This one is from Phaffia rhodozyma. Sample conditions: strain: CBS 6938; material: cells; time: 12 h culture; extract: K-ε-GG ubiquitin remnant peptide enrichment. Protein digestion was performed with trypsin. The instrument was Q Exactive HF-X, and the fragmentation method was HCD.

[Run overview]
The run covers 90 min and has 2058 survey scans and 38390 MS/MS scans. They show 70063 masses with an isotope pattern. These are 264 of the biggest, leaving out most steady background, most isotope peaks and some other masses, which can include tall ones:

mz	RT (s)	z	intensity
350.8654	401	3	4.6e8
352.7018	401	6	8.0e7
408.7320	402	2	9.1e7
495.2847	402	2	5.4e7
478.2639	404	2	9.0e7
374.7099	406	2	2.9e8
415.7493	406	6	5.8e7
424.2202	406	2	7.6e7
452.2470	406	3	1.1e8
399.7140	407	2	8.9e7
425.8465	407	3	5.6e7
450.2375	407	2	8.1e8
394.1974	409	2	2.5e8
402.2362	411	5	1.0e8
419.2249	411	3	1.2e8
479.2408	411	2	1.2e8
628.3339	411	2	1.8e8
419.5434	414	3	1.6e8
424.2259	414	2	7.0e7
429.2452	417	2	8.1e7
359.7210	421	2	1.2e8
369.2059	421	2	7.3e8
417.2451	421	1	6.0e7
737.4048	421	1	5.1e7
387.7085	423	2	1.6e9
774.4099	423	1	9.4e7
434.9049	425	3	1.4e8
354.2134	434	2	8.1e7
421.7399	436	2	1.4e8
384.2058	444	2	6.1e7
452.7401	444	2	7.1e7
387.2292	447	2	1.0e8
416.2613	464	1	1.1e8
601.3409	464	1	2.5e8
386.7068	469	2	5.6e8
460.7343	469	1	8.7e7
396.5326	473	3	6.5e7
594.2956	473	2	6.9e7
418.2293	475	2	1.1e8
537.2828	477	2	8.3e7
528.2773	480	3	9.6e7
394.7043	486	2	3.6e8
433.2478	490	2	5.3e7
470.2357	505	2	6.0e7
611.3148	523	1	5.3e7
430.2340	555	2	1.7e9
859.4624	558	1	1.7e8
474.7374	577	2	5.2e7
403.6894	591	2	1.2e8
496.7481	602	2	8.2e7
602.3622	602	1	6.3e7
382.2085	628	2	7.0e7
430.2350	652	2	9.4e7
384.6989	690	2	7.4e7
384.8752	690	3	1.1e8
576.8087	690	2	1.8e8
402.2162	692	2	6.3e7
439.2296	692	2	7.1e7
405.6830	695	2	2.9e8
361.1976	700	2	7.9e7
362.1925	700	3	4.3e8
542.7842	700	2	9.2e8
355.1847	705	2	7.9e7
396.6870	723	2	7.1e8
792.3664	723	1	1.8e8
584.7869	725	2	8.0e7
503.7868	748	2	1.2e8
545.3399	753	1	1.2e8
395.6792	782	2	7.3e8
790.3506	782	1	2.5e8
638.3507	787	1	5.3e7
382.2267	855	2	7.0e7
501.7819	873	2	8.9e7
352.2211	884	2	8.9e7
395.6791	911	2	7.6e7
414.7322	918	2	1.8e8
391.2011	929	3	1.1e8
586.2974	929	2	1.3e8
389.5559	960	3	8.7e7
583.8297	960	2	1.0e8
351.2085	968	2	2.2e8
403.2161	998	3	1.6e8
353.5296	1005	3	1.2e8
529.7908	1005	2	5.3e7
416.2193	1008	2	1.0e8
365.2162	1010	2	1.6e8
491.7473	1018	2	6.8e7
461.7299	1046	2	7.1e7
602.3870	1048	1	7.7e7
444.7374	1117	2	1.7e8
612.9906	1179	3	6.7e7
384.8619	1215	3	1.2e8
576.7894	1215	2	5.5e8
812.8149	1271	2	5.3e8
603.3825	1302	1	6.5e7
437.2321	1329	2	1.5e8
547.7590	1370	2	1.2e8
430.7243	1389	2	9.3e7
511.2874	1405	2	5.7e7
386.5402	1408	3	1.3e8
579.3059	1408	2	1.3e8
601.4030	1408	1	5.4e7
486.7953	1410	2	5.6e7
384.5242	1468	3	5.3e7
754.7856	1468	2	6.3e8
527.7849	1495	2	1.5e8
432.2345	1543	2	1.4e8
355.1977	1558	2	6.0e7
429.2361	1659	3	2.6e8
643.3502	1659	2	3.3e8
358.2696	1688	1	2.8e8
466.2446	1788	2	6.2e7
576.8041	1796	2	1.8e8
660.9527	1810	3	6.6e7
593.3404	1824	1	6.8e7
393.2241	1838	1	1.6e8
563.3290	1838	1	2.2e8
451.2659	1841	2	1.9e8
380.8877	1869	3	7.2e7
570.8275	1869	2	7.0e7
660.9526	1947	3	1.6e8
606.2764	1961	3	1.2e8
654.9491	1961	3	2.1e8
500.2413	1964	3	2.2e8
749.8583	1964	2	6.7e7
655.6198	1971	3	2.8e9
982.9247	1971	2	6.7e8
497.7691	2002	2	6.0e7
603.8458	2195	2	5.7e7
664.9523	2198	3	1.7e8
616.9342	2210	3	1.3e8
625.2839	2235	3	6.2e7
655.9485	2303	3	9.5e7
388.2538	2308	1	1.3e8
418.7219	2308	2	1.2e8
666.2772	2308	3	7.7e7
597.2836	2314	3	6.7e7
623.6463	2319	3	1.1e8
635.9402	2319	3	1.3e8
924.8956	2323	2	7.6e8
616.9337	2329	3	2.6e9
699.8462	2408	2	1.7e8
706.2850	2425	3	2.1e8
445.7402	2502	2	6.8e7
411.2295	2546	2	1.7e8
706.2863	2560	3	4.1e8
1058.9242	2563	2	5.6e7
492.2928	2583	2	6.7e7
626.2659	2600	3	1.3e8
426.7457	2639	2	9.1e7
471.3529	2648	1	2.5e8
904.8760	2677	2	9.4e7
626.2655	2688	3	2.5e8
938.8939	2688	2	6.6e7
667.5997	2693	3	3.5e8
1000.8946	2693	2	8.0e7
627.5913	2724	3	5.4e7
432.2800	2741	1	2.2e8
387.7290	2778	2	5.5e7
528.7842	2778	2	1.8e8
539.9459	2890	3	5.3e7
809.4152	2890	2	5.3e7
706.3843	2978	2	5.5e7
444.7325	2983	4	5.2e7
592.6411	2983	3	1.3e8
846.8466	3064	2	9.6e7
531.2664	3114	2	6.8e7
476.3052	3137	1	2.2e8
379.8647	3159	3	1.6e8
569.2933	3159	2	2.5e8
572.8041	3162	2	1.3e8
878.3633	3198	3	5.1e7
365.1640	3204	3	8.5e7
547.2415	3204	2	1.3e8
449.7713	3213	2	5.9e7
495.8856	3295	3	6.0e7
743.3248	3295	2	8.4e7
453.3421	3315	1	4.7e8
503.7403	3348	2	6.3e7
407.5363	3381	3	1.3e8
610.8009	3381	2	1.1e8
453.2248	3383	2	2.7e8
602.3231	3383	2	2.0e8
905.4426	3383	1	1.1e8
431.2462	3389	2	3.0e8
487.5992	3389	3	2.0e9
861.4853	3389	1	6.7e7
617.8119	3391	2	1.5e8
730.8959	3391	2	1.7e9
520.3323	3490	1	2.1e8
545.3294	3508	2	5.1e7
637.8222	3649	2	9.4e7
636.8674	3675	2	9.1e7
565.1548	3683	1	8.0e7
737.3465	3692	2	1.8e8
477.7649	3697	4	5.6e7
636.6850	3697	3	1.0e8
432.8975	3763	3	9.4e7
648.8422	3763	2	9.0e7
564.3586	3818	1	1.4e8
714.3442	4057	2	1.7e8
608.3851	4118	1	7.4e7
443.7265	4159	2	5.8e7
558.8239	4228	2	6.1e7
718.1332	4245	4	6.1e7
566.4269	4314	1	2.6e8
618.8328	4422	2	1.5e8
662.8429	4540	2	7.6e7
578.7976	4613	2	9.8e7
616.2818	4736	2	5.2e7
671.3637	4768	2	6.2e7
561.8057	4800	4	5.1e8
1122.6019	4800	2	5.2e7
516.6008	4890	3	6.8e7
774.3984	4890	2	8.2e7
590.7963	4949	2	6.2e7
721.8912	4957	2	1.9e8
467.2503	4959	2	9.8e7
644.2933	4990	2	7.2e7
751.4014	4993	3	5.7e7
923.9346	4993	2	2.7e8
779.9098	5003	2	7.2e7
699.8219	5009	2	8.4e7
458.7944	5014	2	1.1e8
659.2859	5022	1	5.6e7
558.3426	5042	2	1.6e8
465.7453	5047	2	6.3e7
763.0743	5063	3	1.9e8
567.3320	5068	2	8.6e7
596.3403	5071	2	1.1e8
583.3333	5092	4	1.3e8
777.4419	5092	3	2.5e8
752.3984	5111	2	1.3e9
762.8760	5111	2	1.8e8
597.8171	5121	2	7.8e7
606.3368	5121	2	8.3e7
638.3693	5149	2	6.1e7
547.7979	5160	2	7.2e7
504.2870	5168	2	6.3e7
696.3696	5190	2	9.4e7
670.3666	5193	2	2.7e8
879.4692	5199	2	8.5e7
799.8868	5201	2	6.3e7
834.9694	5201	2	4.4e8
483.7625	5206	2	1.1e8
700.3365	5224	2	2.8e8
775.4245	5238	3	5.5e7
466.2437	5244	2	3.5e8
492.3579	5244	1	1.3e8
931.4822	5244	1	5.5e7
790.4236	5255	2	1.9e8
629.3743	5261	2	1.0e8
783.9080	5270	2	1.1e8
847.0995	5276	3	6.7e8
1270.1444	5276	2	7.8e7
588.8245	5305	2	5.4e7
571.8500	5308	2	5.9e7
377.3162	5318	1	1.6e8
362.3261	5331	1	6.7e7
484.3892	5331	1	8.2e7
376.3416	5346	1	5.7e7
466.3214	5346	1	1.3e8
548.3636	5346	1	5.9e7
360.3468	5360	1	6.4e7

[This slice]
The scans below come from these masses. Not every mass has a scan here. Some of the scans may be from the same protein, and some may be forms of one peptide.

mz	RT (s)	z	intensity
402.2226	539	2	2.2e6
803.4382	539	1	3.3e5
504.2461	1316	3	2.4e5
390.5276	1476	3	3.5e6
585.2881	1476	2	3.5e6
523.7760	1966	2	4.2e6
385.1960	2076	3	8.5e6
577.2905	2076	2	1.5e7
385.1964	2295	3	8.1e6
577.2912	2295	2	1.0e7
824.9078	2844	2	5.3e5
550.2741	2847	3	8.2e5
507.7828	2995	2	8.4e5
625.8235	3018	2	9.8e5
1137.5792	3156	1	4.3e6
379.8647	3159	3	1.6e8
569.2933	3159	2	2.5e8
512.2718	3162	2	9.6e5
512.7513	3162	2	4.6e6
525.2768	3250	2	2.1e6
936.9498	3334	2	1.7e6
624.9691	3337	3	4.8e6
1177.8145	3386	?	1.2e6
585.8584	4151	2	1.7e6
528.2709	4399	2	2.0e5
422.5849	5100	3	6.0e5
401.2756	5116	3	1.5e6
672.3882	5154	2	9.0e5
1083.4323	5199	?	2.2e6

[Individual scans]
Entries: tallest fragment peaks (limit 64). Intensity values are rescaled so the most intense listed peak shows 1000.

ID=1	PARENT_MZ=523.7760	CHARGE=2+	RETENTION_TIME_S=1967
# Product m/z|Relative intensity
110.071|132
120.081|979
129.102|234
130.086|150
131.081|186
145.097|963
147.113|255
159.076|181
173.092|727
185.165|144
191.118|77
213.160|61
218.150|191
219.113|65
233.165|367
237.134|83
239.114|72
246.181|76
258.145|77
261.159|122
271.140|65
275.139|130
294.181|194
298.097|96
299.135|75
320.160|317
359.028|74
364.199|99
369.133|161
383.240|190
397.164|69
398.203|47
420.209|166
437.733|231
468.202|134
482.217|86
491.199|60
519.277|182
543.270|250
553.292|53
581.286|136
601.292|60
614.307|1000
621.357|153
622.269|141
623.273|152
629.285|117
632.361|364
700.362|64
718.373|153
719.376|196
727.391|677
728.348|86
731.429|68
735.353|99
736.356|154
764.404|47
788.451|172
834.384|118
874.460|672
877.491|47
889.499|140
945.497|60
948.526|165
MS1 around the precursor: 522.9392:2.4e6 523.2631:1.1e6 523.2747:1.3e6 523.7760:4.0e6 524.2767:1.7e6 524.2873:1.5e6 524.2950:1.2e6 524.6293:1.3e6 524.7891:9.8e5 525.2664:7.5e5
Best candidate: TAFLAC(cam)HVK
P(correct): 99%
Protein: DNA replication licensing factor MCM6 (A0A0F7STT1, Phaffia rhodozyma)
Explained peaks:
mz,ion
147.113,y(1)
246.181,y(2)
383.240,y(3)
543.270,y(4)
614.307,y(5)
727.391,y(6)
364.199,y(6)^2+
874.460,y(7)
437.733,y(7)^2+
945.497,y(8)
173.092,b(2)
320.160,b(3)
129.102,y(1)-H2O
130.086,y(1)-NH3
145.097,a(2)
191.118,int AF-CO
219.113,int AF
233.165,int FL-CO
237.134,int HV
261.159,int FL
298.097,int C(cam)H
369.133,int AC(cam)H
397.164,int C(cam)HV
468.202,int AC(cam)HV
482.217,int LAC(cam)H
110.071,immonium H
120.081,immonium F

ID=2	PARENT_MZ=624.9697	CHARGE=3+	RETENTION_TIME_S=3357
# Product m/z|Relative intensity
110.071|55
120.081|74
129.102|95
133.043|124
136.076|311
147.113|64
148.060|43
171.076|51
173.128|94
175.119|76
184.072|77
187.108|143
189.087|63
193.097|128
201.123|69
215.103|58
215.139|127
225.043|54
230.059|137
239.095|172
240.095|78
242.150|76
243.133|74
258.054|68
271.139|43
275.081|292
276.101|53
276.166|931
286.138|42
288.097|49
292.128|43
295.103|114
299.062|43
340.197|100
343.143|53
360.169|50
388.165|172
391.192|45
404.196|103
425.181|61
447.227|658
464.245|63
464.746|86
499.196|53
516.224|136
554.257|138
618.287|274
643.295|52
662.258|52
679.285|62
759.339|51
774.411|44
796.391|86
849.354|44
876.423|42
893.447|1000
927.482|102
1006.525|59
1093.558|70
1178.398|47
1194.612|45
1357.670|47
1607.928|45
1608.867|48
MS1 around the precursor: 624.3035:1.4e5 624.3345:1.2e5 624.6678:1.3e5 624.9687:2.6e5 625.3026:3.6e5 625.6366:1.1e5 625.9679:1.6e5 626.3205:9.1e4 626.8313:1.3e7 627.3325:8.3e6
Best candidate: C(cam)NIQYTSLPK(gg)YDTR
P(correct): 99%
Protein: Thioredoxin binding protein TBP-2/VDUP1 (A0A0F7SEU7, Phaffia rhodozyma)
Explained peaks:
mz,ion
175.119,y(1)
276.166,y(2)
391.192,y(3)
554.257,y(4)
796.391,y(5)
893.447,y(6)
447.227,y(6)^2+
1006.525,y(7)
1093.558,y(8)
1194.612,y(9)
1357.670,y(10)
275.081,b(2)
388.165,b(3)
516.224,b(4)
679.285,b(5)
876.423,y(6)-NH3
258.054,b(2)-NH3
499.196,b(4)-NH3
662.258,b(5)-NH3
849.354,b(7)-H2O
133.043,a(1)
360.169,a(3)
171.076,int TS-H2O
173.128,int SL-CO
189.087,int TS
201.123,int SL
242.150,int IQ
292.128,int QY
340.197,int PK(gg)
618.287,int PK(gg)YD
136.076,immonium Y

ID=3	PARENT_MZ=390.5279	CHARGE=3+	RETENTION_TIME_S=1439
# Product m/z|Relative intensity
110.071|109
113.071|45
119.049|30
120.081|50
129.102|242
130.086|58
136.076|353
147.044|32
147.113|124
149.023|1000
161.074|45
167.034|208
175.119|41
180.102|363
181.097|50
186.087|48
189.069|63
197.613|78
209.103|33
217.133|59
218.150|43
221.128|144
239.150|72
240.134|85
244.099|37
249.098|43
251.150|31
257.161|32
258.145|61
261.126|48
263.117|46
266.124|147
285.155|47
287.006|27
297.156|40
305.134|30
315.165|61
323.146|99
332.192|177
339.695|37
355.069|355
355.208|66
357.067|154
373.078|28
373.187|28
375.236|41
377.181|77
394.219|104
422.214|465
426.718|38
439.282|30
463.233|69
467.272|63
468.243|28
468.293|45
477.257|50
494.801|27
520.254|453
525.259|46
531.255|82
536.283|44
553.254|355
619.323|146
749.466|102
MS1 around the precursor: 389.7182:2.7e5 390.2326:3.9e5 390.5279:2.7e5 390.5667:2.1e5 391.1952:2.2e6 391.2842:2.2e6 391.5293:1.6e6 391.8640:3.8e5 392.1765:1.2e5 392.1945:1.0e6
Best candidate: LM(ox)PFEK(gg)M(ox)K
P(correct): 90%
Protein: Thioredoxin binding protein TBP-2/VDUP1 (A0A0F7SEU7, Phaffia rhodozyma)
Explained peaks:
mz,ion
147.113,y(1)
536.283,y(3)
261.126,b(2)
129.102,y(1)-H2O
130.086,y(1)-NH3
120.081,immonium F

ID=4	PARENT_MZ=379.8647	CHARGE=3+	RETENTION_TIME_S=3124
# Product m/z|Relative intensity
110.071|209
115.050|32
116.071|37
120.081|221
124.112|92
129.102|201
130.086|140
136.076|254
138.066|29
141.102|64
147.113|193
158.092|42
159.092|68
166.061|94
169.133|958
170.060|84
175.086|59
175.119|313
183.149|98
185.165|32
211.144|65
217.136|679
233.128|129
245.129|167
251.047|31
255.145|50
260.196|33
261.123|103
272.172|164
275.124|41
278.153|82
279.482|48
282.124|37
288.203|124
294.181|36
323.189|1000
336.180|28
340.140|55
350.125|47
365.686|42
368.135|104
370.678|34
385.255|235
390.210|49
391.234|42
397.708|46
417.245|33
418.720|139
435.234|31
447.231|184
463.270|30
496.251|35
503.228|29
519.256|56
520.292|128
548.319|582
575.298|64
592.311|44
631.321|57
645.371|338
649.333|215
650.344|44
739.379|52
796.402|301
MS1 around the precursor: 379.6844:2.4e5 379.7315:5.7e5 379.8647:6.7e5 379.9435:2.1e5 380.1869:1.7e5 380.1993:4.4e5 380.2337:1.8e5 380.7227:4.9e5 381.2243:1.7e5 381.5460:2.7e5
Best candidate: LMPFEK(gg)MK
P(correct): 99%
Protein: Thioredoxin binding protein TBP-2/VDUP1 (A0A0F7SEU7, Phaffia rhodozyma)
Explained peaks:
mz,ion
147.113,y(1)
278.153,y(2)
520.292,y(3)
649.333,y(4)
796.402,y(5)
447.231,y(6)^2+
245.129,b(2)
129.102,y(1)-H2O
130.086,y(1)-NH3
261.123,y(2)-NH3
631.321,y(4)-H2O
217.136,a(2)
503.228,int EK(gg)M
519.256,int FEK(gg)
120.081,immonium F

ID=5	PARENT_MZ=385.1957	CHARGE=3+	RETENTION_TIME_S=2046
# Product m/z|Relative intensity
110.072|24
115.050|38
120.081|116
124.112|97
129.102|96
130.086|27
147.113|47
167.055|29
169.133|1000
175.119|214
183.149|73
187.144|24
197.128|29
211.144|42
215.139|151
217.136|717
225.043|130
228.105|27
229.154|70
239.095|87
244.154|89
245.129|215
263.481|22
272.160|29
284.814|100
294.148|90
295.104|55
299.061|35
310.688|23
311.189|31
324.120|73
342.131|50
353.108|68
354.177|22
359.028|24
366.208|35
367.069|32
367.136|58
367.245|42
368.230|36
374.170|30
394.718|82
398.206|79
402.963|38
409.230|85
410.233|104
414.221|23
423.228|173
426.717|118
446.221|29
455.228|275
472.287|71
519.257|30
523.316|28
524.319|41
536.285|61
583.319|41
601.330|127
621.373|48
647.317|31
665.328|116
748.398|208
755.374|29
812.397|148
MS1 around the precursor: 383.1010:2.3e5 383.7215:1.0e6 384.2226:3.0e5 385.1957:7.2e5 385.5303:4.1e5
Compared with scan 3, the neutral mass is about 16.00 Da lighter. Shared peaks include scan 3's y(1) and y(3). Moved by the same mass: that scan's b(2) to 245.129.
Best candidate: LMPFEK(gg)M(ox)K
P(correct): 99%
Protein: Thioredoxin binding protein TBP-2/VDUP1 (A0A0F7SEU7, Phaffia rhodozyma)
Explained peaks:
mz,ion
147.113,y(1)
294.148,y(2)
536.285,y(3)
665.328,y(4)
812.397,y(5)
455.228,y(6)^2+
245.129,b(2)
129.102,y(1)-H2O
130.086,y(1)-NH3
472.287,y(3)-CH4SO
519.257,y(3)-NH3
601.330,y(4)-CH4SO
647.317,y(4)-H2O
748.398,y(5)-CH4SO
423.228,y(6)-CH4SO^2+
446.221,y(6)-H2O^2+
217.136,a(2)
374.170,int PFE
120.081,immonium F

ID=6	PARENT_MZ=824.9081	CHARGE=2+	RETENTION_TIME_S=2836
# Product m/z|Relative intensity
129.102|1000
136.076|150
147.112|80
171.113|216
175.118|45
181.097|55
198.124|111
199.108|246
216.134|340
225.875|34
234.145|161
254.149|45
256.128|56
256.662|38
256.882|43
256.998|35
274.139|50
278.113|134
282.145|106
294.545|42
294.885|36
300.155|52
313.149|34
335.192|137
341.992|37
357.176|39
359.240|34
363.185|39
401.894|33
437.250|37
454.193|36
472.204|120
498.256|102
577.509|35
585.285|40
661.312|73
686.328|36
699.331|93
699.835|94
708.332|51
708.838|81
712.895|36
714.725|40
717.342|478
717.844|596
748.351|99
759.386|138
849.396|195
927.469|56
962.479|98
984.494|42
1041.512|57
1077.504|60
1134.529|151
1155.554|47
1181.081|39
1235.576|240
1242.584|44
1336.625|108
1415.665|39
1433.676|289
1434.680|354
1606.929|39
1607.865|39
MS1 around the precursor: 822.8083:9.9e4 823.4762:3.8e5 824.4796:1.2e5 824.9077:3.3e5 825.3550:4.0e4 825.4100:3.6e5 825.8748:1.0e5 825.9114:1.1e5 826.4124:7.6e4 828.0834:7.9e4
Best candidate: SKPTTGDITSYYTSK
P(correct): 99%
Protein: 26S proteasome regulatory subunit 8 homolog (A0A0F7SMV9, Phaffia rhodozyma)
Explained peaks:
mz,ion
147.112,y(1)
234.145,y(2)
335.192,y(3)
498.256,y(4)
661.312,y(5)
748.351,y(6)
849.396,y(7)
962.479,y(8)
1077.504,y(9)
1134.529,y(10)
1235.576,y(11)
1336.625,y(12)
1433.676,y(13)
717.342,y(13)^2+
216.134,b(2)
1415.665,b(13)
708.332,b(13)^2+
129.102,y(1)-H2O
198.124,b(2)-H2O
199.108,b(2)-NH3
699.331,b(13)-H2O^2+
282.145,int PTT-H2O
300.155,int PTT
357.176,int PTTG
472.204,int PTTGD
585.285,int PTTGDI
136.076,immonium Y
699.835,b(13)-H2O^2+ iso1
708.838,b(13)^2+ iso1
717.844,y(13)^2+ iso1
1434.680,y(13) iso1

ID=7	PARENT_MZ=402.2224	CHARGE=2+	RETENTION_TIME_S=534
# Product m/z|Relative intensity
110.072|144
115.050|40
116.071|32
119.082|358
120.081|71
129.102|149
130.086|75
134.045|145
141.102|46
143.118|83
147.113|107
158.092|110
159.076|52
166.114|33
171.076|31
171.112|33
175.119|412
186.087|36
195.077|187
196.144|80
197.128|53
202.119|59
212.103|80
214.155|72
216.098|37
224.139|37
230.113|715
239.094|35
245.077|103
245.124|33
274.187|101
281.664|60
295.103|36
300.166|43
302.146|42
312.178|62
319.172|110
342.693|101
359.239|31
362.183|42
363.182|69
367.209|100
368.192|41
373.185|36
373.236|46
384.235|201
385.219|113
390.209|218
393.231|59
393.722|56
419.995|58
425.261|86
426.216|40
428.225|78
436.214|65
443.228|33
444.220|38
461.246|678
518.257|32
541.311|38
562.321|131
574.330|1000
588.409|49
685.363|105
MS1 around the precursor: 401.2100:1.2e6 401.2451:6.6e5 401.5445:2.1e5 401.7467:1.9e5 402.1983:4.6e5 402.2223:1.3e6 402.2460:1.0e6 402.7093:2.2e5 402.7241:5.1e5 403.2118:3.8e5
Best candidate: TQIAAGSR
P(correct): 99%
Protein: peptidyl-tRNA hydrolase (A0A0F7SWL1, Phaffia rhodozyma)
Explained peaks:
mz,ion
175.119,y(1)
319.172,y(3)
390.209,y(4)
461.246,y(5)
574.330,y(6)
230.113,b(2)
158.092,y(1)-NH3
245.124,y(2)-NH3
302.146,y(3)-NH3
373.185,y(4)-NH3
444.220,y(5)-NH3
685.363,y(7)-NH3
342.693,y(7)-H2O^2+
212.103,b(2)-H2O
202.119,a(2)
216.098,int AGS

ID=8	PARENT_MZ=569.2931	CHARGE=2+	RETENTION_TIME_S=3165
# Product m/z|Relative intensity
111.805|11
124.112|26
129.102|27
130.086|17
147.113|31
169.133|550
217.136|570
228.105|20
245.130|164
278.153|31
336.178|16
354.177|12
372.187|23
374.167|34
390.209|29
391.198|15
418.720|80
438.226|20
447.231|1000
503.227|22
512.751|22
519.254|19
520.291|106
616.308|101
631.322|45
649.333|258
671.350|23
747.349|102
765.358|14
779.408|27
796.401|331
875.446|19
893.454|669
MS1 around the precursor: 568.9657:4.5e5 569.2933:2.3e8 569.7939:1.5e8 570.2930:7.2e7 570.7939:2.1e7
The same neutral mass as scan 4, at another charge. Shared peaks include scan 4's b(2), y(1), y(2), y(3), y(4), y(5) and y(6)^2+.
Best candidate: LMPFEK(gg)MK
P(correct): 99%
Protein: Thioredoxin binding protein TBP-2/VDUP1 (A0A0F7SEU7, Phaffia rhodozyma)
Explained peaks:
mz,ion
147.113,y(1)
278.153,y(2)
520.291,y(3)
649.333,y(4)
796.401,y(5)
893.454,y(6)
447.231,y(6)^2+
512.751,y(7)^2+
245.130,b(2)
129.102,y(1)-H2O
130.086,y(1)-NH3
631.322,y(4)-H2O
875.446,y(6)-H2O
438.226,y(6)-H2O^2+
217.136,a(2)
354.177,int EK(gg)-H2O
372.187,int EK(gg)
503.227,int EK(gg)M
519.254,int FEK(gg)
616.308,int PFEK(gg)
747.349,int PFEK(gg)M

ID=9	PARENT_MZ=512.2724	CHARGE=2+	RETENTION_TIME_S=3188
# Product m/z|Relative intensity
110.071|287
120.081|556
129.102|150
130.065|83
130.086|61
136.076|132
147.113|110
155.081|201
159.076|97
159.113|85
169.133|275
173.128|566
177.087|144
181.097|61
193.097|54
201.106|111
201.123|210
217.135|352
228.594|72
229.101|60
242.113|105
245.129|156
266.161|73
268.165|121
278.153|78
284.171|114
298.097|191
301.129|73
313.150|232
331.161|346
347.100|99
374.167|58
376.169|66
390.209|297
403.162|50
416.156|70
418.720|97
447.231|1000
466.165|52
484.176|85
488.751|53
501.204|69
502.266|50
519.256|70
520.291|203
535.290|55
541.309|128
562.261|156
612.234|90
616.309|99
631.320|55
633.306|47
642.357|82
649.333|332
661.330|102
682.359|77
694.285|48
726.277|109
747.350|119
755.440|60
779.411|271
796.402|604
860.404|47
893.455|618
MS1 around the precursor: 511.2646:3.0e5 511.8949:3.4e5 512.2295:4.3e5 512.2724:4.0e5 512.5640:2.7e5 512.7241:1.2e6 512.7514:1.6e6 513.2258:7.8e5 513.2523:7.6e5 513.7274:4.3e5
Compared with scan 8, the neutral mass is about 114.04 Da lighter. Recurring here: that scan's b(2), y(1) and y(2). Moved by the same mass, divided by the ion's charge: that scan's y(4) to 535.290, y(5) to 682.359, y(6) to 779.411, y(6)^2+ to 390.209.
Best candidate: LMPFEKMK
P(correct): 99%
Protein: Thioredoxin binding protein TBP-2/VDUP1 (A0A0F7SEU7, Phaffia rhodozyma)
Explained peaks:
mz,ion
147.113,y(1)
278.153,y(2)
535.290,y(4)
682.359,y(5)
779.411,y(6)
390.209,y(6)^2+
245.129,b(2)
129.102,y(1)-H2O
130.086,y(1)-NH3
860.404,b(7)-NH3
217.135,a(2)
120.081,immonium F
Likely co-fragmented peptide: HC(cam)WQNFVDYHK [z=3] - y(2) 284.171, b(2) 298.097, y(3) 447.231, b(3) 484.176, y(4) 562.261, b(4) 612.234, y(5) 661.330, b(5) 726.277

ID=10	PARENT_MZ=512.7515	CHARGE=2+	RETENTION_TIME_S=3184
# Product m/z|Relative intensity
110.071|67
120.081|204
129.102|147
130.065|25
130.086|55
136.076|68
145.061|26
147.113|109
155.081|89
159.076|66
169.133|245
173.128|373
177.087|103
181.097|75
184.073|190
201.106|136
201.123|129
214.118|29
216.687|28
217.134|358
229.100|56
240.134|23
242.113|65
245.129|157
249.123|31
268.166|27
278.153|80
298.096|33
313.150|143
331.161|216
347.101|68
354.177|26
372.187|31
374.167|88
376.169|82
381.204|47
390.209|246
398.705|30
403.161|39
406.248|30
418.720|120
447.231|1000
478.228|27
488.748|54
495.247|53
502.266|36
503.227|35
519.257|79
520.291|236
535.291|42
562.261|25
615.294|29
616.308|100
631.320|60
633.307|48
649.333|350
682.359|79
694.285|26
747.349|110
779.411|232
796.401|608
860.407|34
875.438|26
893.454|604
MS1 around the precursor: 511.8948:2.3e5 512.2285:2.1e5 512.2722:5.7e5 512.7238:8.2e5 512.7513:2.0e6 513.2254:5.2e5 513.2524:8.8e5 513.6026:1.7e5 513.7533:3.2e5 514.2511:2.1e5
Relative to scan 8, the neutral mass is about 113.08 Da lighter. Shared peaks include scan 8's y(1), y(2), y(3), y(4), y(5), y(6) and y(6)^2+.
Best candidate: MPFEK(gg)MK
P(correct): 99%
Protein: Thioredoxin binding protein TBP-2/VDUP1 (A0A0F7SEU7, Phaffia rhodozyma)
Explained peaks:
mz,ion
147.113,y(1)
278.153,y(2)
520.291,y(3)
649.333,y(4)
796.401,y(5)
398.705,y(5)^2+
893.454,y(6)
447.231,y(6)^2+
229.100,b(2)
376.169,b(3)
747.349,b(5)
129.102,y(1)-H2O
130.086,y(1)-NH3
631.320,y(4)-H2O
875.438,y(6)-H2O
201.106,a(2)
217.134,int PF-CO
245.129,int PF
354.177,int EK(gg)-H2O
372.187,int EK(gg)
503.227,int EK(gg)M
519.257,int FEK(gg)
616.308,int PFEK(gg)
120.081,immonium F

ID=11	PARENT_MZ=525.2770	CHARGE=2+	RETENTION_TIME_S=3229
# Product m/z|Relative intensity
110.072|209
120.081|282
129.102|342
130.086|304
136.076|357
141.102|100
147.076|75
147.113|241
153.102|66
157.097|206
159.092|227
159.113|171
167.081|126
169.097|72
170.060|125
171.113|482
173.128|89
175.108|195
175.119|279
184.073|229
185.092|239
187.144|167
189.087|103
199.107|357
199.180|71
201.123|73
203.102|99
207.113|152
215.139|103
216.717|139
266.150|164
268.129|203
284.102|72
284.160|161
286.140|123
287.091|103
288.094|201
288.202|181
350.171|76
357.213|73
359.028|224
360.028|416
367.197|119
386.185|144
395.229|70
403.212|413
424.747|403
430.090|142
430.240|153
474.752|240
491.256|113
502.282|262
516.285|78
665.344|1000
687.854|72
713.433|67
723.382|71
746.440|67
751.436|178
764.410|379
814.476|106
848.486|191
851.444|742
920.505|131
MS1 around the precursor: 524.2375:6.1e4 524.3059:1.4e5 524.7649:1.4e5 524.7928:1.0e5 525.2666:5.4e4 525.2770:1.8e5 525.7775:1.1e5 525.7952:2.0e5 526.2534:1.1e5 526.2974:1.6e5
Best candidate: TPSVYVPMR
P(correct): 99%
Protein: Thioredoxin binding protein TBP-2/VDUP1 (A0A0F7SEU7, Phaffia rhodozyma)
Explained peaks:
mz,ion
175.119,y(1)
403.212,y(3)
502.282,y(4)
665.344,y(5)
764.410,y(6)
851.444,y(7)
474.752,y(8)^2+
199.107,b(2)
286.140,b(3)
386.185,y(3)-NH3
268.129,b(3)-H2O
367.197,b(4)-H2O
171.113,a(2)
266.150,int PSV-H2O
284.160,int PSV
350.171,int SVY
136.076,immonium Y

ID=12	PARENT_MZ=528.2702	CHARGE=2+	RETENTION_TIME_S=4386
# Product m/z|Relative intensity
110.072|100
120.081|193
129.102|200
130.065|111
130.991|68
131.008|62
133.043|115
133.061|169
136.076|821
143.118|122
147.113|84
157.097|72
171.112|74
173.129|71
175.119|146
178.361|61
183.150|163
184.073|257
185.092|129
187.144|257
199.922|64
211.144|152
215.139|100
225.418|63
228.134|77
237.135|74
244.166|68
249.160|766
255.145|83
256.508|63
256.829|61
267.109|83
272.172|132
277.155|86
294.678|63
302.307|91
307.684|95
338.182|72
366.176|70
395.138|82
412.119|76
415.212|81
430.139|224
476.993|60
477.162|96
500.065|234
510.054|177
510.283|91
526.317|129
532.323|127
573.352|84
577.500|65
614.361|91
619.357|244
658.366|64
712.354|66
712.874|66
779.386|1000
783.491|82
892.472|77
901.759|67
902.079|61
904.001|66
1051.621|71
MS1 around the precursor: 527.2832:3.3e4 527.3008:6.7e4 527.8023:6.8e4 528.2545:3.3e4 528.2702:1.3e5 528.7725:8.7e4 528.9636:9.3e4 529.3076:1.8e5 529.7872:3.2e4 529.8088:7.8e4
Best candidate: YIC(cam)SFLPR
P(correct): 99%
Protein: DNA replication licensing factor MCM6 (A0A0F7STT1, Phaffia rhodozyma)
Explained peaks:
mz,ion
175.119,y(1)
272.172,y(2)
532.323,y(4)
619.357,y(5)
779.386,y(6)
892.472,y(7)
277.155,b(2)
255.145,y(2)-NH3
249.160,a(2)
183.150,int LP-CO
211.144,int LP
395.138,int C(cam)SF
120.081,immonium F
133.043,immonium C(cam)
136.076,immonium Y

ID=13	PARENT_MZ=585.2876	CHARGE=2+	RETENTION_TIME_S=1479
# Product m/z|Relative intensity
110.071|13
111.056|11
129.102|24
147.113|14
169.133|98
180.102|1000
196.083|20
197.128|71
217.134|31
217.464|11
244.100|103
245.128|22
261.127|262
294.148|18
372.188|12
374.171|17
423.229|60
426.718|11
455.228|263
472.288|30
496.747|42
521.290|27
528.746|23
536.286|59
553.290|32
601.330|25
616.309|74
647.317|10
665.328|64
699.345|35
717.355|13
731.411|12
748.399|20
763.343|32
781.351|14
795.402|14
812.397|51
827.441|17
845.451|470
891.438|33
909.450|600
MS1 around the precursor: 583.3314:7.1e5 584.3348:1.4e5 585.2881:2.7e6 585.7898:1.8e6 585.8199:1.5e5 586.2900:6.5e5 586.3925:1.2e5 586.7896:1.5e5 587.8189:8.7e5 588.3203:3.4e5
Same neutral mass as scan 3, in a different charge state. The peaks in common include scan 3's b(2), y(1) and y(3).
Best candidate: LM(ox)PFEK(gg)M(ox)K
P(correct): 99%
Protein: Thioredoxin binding protein TBP-2/VDUP1 (A0A0F7SEU7, Phaffia rhodozyma)
Explained peaks:
mz,ion
147.113,y(1)
294.148,y(2)
536.286,y(3)
665.328,y(4)
812.397,y(5)
909.450,y(6)
455.228,y(6)^2+
528.746,y(7)^2+
261.127,b(2)
129.102,y(1)-H2O
472.288,y(3)-CH4SO
601.330,y(4)-CH4SO
647.317,y(4)-H2O
748.399,y(5)-CH4SO
845.451,y(6)-CH4SO
891.438,y(6)-H2O
423.229,y(6)-CH4SO^2+
496.747,y(7)-CH4SO^2+
197.128,b(2)-CH4SO
553.290,precursor-CH4SO^2+
374.171,int PFE
616.309,int PFEK(gg)
763.343,int PFEK(gg)M(ox)

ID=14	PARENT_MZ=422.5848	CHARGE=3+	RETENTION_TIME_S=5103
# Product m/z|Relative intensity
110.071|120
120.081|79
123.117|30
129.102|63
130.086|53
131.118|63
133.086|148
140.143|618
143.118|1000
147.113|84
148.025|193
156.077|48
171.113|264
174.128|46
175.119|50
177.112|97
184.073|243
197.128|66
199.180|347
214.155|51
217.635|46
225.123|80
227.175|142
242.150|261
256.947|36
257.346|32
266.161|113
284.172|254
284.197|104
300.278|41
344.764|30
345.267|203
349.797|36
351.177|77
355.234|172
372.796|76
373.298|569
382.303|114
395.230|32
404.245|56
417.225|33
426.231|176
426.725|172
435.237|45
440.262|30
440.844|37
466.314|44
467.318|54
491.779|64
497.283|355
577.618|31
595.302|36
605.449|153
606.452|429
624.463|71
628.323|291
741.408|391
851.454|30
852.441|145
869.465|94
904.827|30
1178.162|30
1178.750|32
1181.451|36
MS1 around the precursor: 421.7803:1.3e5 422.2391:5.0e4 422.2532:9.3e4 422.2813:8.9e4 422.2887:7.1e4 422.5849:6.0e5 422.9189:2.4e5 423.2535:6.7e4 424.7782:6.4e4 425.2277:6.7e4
Best candidate: GLLLQLMGGVHK
P(correct): 99%
Protein: DNA replication licensing factor MCM6 (A0A0F7STT1, Phaffia rhodozyma)
Explained peaks:
mz,ion
147.113,y(1)
284.172,y(2)
440.262,y(4)
497.283,y(5)
628.323,y(6)
741.408,y(7)
869.465,y(8)
435.237,y(8)^2+
491.779,y(9)^2+
171.113,b(2)
284.197,b(3)
129.102,y(1)-H2O
130.086,y(1)-NH3
266.161,y(2)-H2O
852.441,y(8)-NH3
426.725,y(8)-NH3^2+
143.118,a(2)
351.177,int GGVH
355.234,int LLQ
110.071,immonium H

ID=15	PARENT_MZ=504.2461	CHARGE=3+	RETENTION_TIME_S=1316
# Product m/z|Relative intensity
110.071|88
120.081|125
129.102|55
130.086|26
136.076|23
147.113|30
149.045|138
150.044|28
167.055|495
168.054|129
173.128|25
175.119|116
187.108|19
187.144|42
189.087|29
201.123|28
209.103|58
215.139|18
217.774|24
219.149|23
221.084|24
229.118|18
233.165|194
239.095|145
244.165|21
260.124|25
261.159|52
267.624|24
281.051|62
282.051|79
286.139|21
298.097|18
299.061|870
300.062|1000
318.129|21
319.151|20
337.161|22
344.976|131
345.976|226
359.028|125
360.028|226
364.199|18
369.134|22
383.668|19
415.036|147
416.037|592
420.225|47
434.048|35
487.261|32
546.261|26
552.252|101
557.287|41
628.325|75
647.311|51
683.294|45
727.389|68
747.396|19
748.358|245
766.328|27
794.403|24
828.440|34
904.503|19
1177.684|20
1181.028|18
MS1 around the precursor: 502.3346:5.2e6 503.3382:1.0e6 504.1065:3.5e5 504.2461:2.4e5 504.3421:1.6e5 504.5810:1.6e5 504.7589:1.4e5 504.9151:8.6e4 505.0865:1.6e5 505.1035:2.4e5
Best candidate: HAQTNMTVAHC(cam)LK
P(correct): 90%
Protein: Thioredoxin binding protein TBP-2/VDUP1 (A0A0F7SEU7, Phaffia rhodozyma)
Explained peaks:
mz,ion
147.113,y(1)
420.225,y(3)
557.287,y(4)
628.325,y(5)
727.389,y(6)
364.199,y(6)^2+
828.440,y(7)
209.103,b(2)
337.161,b(3)
552.252,b(5)
683.294,b(6)
546.261,b(10)^2+
129.102,y(1)-H2O
130.086,y(1)-NH3
319.151,b(3)-H2O
267.624,b(5)-H2O^2+
766.328,b(7)-H2O
383.668,b(7)-H2O^2+
110.071,immonium H

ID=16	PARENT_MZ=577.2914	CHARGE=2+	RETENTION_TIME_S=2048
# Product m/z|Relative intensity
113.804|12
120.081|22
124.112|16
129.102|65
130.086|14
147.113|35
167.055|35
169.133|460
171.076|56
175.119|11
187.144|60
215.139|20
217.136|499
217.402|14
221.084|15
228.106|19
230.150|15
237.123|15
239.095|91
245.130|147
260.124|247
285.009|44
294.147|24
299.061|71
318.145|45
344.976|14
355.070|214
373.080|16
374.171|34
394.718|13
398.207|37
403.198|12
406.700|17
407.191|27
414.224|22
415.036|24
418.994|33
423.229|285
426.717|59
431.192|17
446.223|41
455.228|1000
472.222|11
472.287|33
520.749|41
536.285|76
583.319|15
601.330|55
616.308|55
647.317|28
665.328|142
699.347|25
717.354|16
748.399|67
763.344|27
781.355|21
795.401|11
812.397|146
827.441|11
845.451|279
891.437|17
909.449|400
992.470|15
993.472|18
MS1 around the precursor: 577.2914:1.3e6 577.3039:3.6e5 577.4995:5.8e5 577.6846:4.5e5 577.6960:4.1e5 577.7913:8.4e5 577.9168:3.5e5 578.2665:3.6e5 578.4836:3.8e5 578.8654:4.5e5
The same neutral mass as scan 5, at another charge and at about the same time. Shared peaks include scan 5's b(2), y(1), y(2), y(3), y(4), y(5) and y(6)^2+.
Best candidate: LMPFEK(gg)M(ox)K
P(correct): 99%
Protein: Thioredoxin binding protein TBP-2/VDUP1 (A0A0F7SEU7, Phaffia rhodozyma)
Explained peaks:
mz,ion
147.113,y(1)
294.147,y(2)
536.285,y(3)
665.328,y(4)
812.397,y(5)
406.700,y(5)^2+
909.449,y(6)
455.228,y(6)^2+
520.749,y(7)^2+
245.130,b(2)
129.102,y(1)-H2O
130.086,y(1)-NH3
230.150,y(2)-CH4SO
472.287,y(3)-CH4SO
601.330,y(4)-CH4SO
647.317,y(4)-H2O
748.399,y(5)-CH4SO
845.451,y(6)-CH4SO
891.437,y(6)-H2O
423.229,y(6)-CH4SO^2+
446.223,y(6)-H2O^2+
217.136,a(2)
374.171,int PFE
616.308,int PFEK(gg)
763.344,int PFEK(gg)M(ox)
120.081,immonium F

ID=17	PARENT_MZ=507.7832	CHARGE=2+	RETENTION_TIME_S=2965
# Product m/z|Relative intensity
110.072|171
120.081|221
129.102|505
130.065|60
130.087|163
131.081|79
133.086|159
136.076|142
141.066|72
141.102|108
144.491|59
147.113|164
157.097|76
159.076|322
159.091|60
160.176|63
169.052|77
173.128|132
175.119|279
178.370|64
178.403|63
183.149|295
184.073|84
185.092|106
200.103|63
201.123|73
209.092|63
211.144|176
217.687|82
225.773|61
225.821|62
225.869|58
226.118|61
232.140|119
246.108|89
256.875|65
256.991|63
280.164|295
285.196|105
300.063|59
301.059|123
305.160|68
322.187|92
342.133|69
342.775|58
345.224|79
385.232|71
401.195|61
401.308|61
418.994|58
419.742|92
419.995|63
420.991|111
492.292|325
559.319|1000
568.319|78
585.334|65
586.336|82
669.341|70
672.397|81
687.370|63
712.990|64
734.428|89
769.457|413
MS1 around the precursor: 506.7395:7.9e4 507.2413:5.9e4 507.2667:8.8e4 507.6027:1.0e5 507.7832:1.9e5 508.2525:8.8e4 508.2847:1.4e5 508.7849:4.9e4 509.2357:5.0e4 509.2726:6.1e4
Best candidate: TGSPLPSLSR
P(correct): 98%
Protein: Thioredoxin binding protein TBP-2/VDUP1 (A0A0F7SEU7, Phaffia rhodozyma)
Explained peaks:
mz,ion
175.119,y(1)
559.319,y(5)
280.164,y(5)^2+
672.397,y(6)
769.457,y(7)
385.232,y(7)^2+
159.076,b(2)
246.108,b(3)
419.742,y(8)-H2O^2+
141.066,b(2)-H2O
131.081,a(2)

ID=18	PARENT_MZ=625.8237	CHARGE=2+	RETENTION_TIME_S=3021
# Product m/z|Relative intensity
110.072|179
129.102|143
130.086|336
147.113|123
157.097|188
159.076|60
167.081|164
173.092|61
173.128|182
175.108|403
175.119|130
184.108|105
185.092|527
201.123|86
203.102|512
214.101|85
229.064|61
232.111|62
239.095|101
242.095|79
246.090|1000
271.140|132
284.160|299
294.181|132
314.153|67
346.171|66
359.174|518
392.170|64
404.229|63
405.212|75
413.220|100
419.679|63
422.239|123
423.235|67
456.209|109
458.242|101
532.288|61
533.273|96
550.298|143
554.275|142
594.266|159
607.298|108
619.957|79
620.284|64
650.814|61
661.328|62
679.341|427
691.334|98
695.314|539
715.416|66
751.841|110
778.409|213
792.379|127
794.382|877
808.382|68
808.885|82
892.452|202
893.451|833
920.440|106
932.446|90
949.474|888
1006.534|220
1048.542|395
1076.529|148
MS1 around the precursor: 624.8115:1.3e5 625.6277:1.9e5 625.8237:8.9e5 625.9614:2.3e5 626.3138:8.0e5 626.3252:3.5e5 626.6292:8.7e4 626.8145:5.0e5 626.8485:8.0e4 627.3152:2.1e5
Best candidate: TTVGNVEQQFK
P(correct): 99%
Protein: DNA replication licensing factor MCM6 (A0A0F7STT1, Phaffia rhodozyma)
Explained peaks:
mz,ion
147.113,y(1)
294.181,y(2)
422.239,y(3)
550.298,y(4)
679.341,y(5)
778.409,y(6)
892.452,y(7)
949.474,y(8)
1048.542,y(9)
203.102,b(2)
129.102,y(1)-H2O
130.086,y(1)-NH3
404.229,y(3)-H2O
405.212,y(3)-NH3
532.288,y(4)-H2O
533.273,y(4)-NH3
661.328,y(5)-H2O
932.446,y(8)-NH3
185.092,b(2)-H2O
284.160,b(3)-H2O
456.209,b(5)-NH3
175.108,a(2)
271.140,int VGN
Likely co-fragmented peptide: MNIVVTTTGC(cam)R [z=2] - y(1) 175.119, b(2) 246.090, b(3) 359.174, y(3) 392.170, b(4) 458.242, y(5) 594.266, y(6) 695.314, y(7) 794.382, y(8) 893.451, y(9) 1006.534

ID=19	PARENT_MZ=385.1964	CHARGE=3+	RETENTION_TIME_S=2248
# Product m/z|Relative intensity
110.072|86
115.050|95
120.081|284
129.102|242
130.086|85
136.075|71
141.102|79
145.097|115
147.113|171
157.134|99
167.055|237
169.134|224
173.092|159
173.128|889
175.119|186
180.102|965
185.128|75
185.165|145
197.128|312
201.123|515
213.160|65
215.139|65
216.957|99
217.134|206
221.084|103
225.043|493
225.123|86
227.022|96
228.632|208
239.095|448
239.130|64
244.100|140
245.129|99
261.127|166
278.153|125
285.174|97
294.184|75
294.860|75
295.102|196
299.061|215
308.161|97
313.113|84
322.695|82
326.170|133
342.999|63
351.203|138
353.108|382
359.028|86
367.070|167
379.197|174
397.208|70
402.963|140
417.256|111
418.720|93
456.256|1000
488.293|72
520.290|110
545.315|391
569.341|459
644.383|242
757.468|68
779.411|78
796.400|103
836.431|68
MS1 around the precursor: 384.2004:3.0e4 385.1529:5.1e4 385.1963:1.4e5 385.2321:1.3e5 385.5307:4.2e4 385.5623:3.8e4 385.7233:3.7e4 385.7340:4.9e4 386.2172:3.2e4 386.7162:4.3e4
Relative to scan 13, the neutral mass is about 15.99 Da lighter. Recurring here: scan 13's b(2) and y(1). Moved by the same mass: scan 13's y(2) to 278.153, y(3) to 520.290, y(5) to 796.400.
Best candidate: LM(ox)PFEK(gg)MK
P(correct): 90%
Protein: Thioredoxin binding protein TBP-2/VDUP1 (A0A0F7SEU7, Phaffia rhodozyma)
Explained peaks:
mz,ion
147.113,y(1)
278.153,y(2)
520.290,y(3)
796.400,y(5)
261.127,b(2)
129.102,y(1)-H2O
130.086,y(1)-NH3
197.128,b(2)-CH4SO
120.081,immonium F

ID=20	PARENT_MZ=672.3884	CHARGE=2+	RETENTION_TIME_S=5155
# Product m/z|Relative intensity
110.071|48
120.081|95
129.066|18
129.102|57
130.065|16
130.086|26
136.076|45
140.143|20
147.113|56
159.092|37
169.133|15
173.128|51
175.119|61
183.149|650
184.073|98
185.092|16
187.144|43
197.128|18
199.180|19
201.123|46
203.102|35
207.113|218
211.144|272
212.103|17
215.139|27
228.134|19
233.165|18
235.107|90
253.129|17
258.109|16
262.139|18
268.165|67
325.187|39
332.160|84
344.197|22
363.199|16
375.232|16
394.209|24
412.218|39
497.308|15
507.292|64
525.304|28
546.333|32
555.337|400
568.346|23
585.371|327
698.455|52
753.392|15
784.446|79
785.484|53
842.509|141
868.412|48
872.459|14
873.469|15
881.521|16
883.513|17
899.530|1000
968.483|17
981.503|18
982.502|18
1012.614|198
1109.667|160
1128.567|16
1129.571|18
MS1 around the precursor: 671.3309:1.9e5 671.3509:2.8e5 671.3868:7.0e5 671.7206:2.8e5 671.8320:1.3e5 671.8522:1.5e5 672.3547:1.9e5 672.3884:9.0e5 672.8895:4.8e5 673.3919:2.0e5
Best candidate: SFPIGGSIPLSLR
P(correct): 99%
Protein: Thioredoxin binding protein TBP-2/VDUP1 (A0A0F7SEU7, Phaffia rhodozyma)
Explained peaks:
mz,ion
175.119,y(1)
375.232,y(3)
585.371,y(5)
698.455,y(6)
785.484,y(7)
842.509,y(8)
899.530,y(9)
1012.614,y(10)
1109.667,y(11)
555.337,y(11)^2+
235.107,b(2)
332.160,b(3)
568.346,y(5)-NH3
881.521,y(9)-H2O
546.333,y(11)-H2O^2+
207.113,a(2)
173.128,int SI-CO
183.149,int PI-CO
201.123,int SI
211.144,int PI
228.134,int IGG
268.165,int PIG
325.187,int PIGG
412.218,int PIGGS
525.304,int PIGGSI
120.081,immonium F

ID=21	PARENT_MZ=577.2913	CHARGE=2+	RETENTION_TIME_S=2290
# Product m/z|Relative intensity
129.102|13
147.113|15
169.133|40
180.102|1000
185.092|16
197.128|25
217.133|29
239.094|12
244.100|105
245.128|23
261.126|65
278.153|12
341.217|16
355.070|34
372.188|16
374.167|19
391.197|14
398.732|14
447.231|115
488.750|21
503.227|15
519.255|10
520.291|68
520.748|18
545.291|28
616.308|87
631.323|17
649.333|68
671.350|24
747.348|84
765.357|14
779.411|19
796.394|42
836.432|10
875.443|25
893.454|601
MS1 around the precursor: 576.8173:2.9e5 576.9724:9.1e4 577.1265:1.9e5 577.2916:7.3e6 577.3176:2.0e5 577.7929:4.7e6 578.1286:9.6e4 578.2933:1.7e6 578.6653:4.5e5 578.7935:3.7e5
The same neutral mass as scan 19, in a different charge state. Shared peaks include scan 19's b(2), y(1), y(2), y(3) and y(5).
Best candidate: LM(ox)PFEK(gg)MK
P(correct): 99%
Protein: Thioredoxin binding protein TBP-2/VDUP1 (A0A0F7SEU7, Phaffia rhodozyma)
Explained peaks:
mz,ion
147.113,y(1)
278.153,y(2)
520.291,y(3)
649.333,y(4)
796.394,y(5)
893.454,y(6)
447.231,y(6)^2+
520.748,y(7)^2+
261.126,b(2)
129.102,y(1)-H2O
631.323,y(4)-H2O
875.443,y(6)-H2O
488.750,y(7)-CH4SO^2+
197.128,b(2)-CH4SO
545.291,precursor-CH4SO^2+
503.227,int EK(gg)M
519.255,int FEK(gg)
616.308,int PFEK(gg)
747.348,int PFEK(gg)M

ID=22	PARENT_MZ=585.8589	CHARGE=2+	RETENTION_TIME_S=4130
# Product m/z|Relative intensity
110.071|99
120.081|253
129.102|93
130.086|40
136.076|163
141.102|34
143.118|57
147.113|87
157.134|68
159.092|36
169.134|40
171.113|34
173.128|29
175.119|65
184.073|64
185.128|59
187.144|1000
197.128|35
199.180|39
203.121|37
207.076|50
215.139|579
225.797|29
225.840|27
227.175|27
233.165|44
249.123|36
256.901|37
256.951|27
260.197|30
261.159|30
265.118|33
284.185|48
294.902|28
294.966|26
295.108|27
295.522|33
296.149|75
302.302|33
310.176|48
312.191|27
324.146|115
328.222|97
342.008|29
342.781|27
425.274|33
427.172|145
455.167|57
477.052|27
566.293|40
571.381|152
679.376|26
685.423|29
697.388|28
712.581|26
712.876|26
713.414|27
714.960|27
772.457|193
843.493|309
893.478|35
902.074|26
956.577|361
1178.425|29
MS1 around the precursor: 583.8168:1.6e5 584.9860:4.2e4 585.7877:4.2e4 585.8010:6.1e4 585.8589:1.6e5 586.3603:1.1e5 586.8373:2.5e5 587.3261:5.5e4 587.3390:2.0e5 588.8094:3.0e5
Best candidate: TLLASNPTLLK
P(correct): 99%
Protein: peptidyl-tRNA hydrolase (A0A0F7SWL1, Phaffia rhodozyma)
Explained peaks:
mz,ion
147.113,y(1)
260.197,y(2)
571.381,y(5)
685.423,y(6)
772.457,y(7)
843.493,y(8)
956.577,y(9)
215.139,b(2)
328.222,b(3)
697.388,b(7)
129.102,y(1)-H2O
130.086,y(1)-NH3
197.128,b(2)-H2O
679.376,b(7)-H2O
187.144,a(2)
157.134,int LA-CO
185.128,int LA
199.180,int LL-CO
227.175,int LL
312.191,int PTL
425.274,int PTLL

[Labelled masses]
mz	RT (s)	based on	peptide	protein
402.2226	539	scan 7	TQIAAGSR	peptidyl-tRNA hydrolase (A0A0F7SWL1)
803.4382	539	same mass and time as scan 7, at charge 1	TQIAAGSR	peptidyl-tRNA hydrolase (A0A0F7SWL1)
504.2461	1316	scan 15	HAQTNMTVAHC(cam)LK	Thioredoxin binding protein TBP-2/VDUP1 (A0A0F7SEU7)
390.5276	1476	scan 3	LM(ox)PFEK(gg)M(ox)K	Thioredoxin binding protein TBP-2/VDUP1 (A0A0F7SEU7)
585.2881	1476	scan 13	LM(ox)PFEK(gg)M(ox)K	Thioredoxin binding protein TBP-2/VDUP1 (A0A0F7SEU7)
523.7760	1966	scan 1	TAFLAC(cam)HVK	DNA replication licensing factor MCM6 (A0A0F7STT1)
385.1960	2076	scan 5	LMPFEK(gg)M(ox)K	Thioredoxin binding protein TBP-2/VDUP1 (A0A0F7SEU7)
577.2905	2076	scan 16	LMPFEK(gg)M(ox)K	Thioredoxin binding protein TBP-2/VDUP1 (A0A0F7SEU7)
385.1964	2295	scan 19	LM(ox)PFEK(gg)MK	Thioredoxin binding protein TBP-2/VDUP1 (A0A0F7SEU7)
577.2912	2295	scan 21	LM(ox)PFEK(gg)MK	Thioredoxin binding protein TBP-2/VDUP1 (A0A0F7SEU7)
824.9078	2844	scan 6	SKPTTGDITSYYTSK	26S proteasome regulatory subunit 8 homolog (A0A0F7SMV9)
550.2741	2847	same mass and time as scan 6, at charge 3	SKPTTGDITSYYTSK	26S proteasome regulatory subunit 8 homolog (A0A0F7SMV9)
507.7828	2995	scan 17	TGSPLPSLSR	Thioredoxin binding protein TBP-2/VDUP1 (A0A0F7SEU7)
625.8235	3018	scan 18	TTVGNVEQQFK	DNA replication licensing factor MCM6 (A0A0F7STT1)
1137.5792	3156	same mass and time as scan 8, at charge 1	LMPFEK(gg)MK	Thioredoxin binding protein TBP-2/VDUP1 (A0A0F7SEU7)
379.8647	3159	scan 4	LMPFEK(gg)MK	Thioredoxin binding protein TBP-2/VDUP1 (A0A0F7SEU7)
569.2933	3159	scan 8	LMPFEK(gg)MK	Thioredoxin binding protein TBP-2/VDUP1 (A0A0F7SEU7)
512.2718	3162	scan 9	LMPFEKMK	Thioredoxin binding protein TBP-2/VDUP1 (A0A0F7SEU7)
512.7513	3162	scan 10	MPFEK(gg)MK	Thioredoxin binding protein TBP-2/VDUP1 (A0A0F7SEU7)
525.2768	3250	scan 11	TPSVYVPMR	Thioredoxin binding protein TBP-2/VDUP1 (A0A0F7SEU7)
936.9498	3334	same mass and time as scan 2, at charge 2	C(cam)NIQYTSLPK(gg)YDTR	Thioredoxin binding protein TBP-2/VDUP1 (A0A0F7SEU7)
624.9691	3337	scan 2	C(cam)NIQYTSLPK(gg)YDTR	Thioredoxin binding protein TBP-2/VDUP1 (A0A0F7SEU7)
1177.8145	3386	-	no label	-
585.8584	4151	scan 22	TLLASNPTLLK	peptidyl-tRNA hydrolase (A0A0F7SWL1)
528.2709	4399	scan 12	YIC(cam)SFLPR	DNA replication licensing factor MCM6 (A0A0F7STT1)
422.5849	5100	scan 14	GLLLQLMGGVHK	DNA replication licensing factor MCM6 (A0A0F7STT1)
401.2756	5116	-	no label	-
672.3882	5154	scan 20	SFPIGGSIPLSLR	Thioredoxin binding protein TBP-2/VDUP1 (A0A0F7SEU7)
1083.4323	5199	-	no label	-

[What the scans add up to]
- Scans 1, 12, 14 and 18: 4 peptides of DNA replication licensing factor MCM6 (A0A0F7STT1, Phaffia rhodozyma). These scans cover residues 277-287, 414-422, 489-500 and 530-537 of its 975 residues.
- Scans 2, 3, 4, 5, 8, 9, 10, 11, 13, 15, 16, 17, 19, 20 and 21: 7 peptides of Thioredoxin binding protein TBP-2/VDUP1 (A0A0F7SEU7, Phaffia rhodozyma). These scans cover residues 186-194, 348-368, 480-492, 529-542 and 618-627 of its 630 residues.
- Scans 7 and 22: 2 peptides of peptidyl-tRNA hydrolase (A0A0F7SWL1, Phaffia rhodozyma). These scans cover residues 144-154 and 197-204 of its 1380 residues.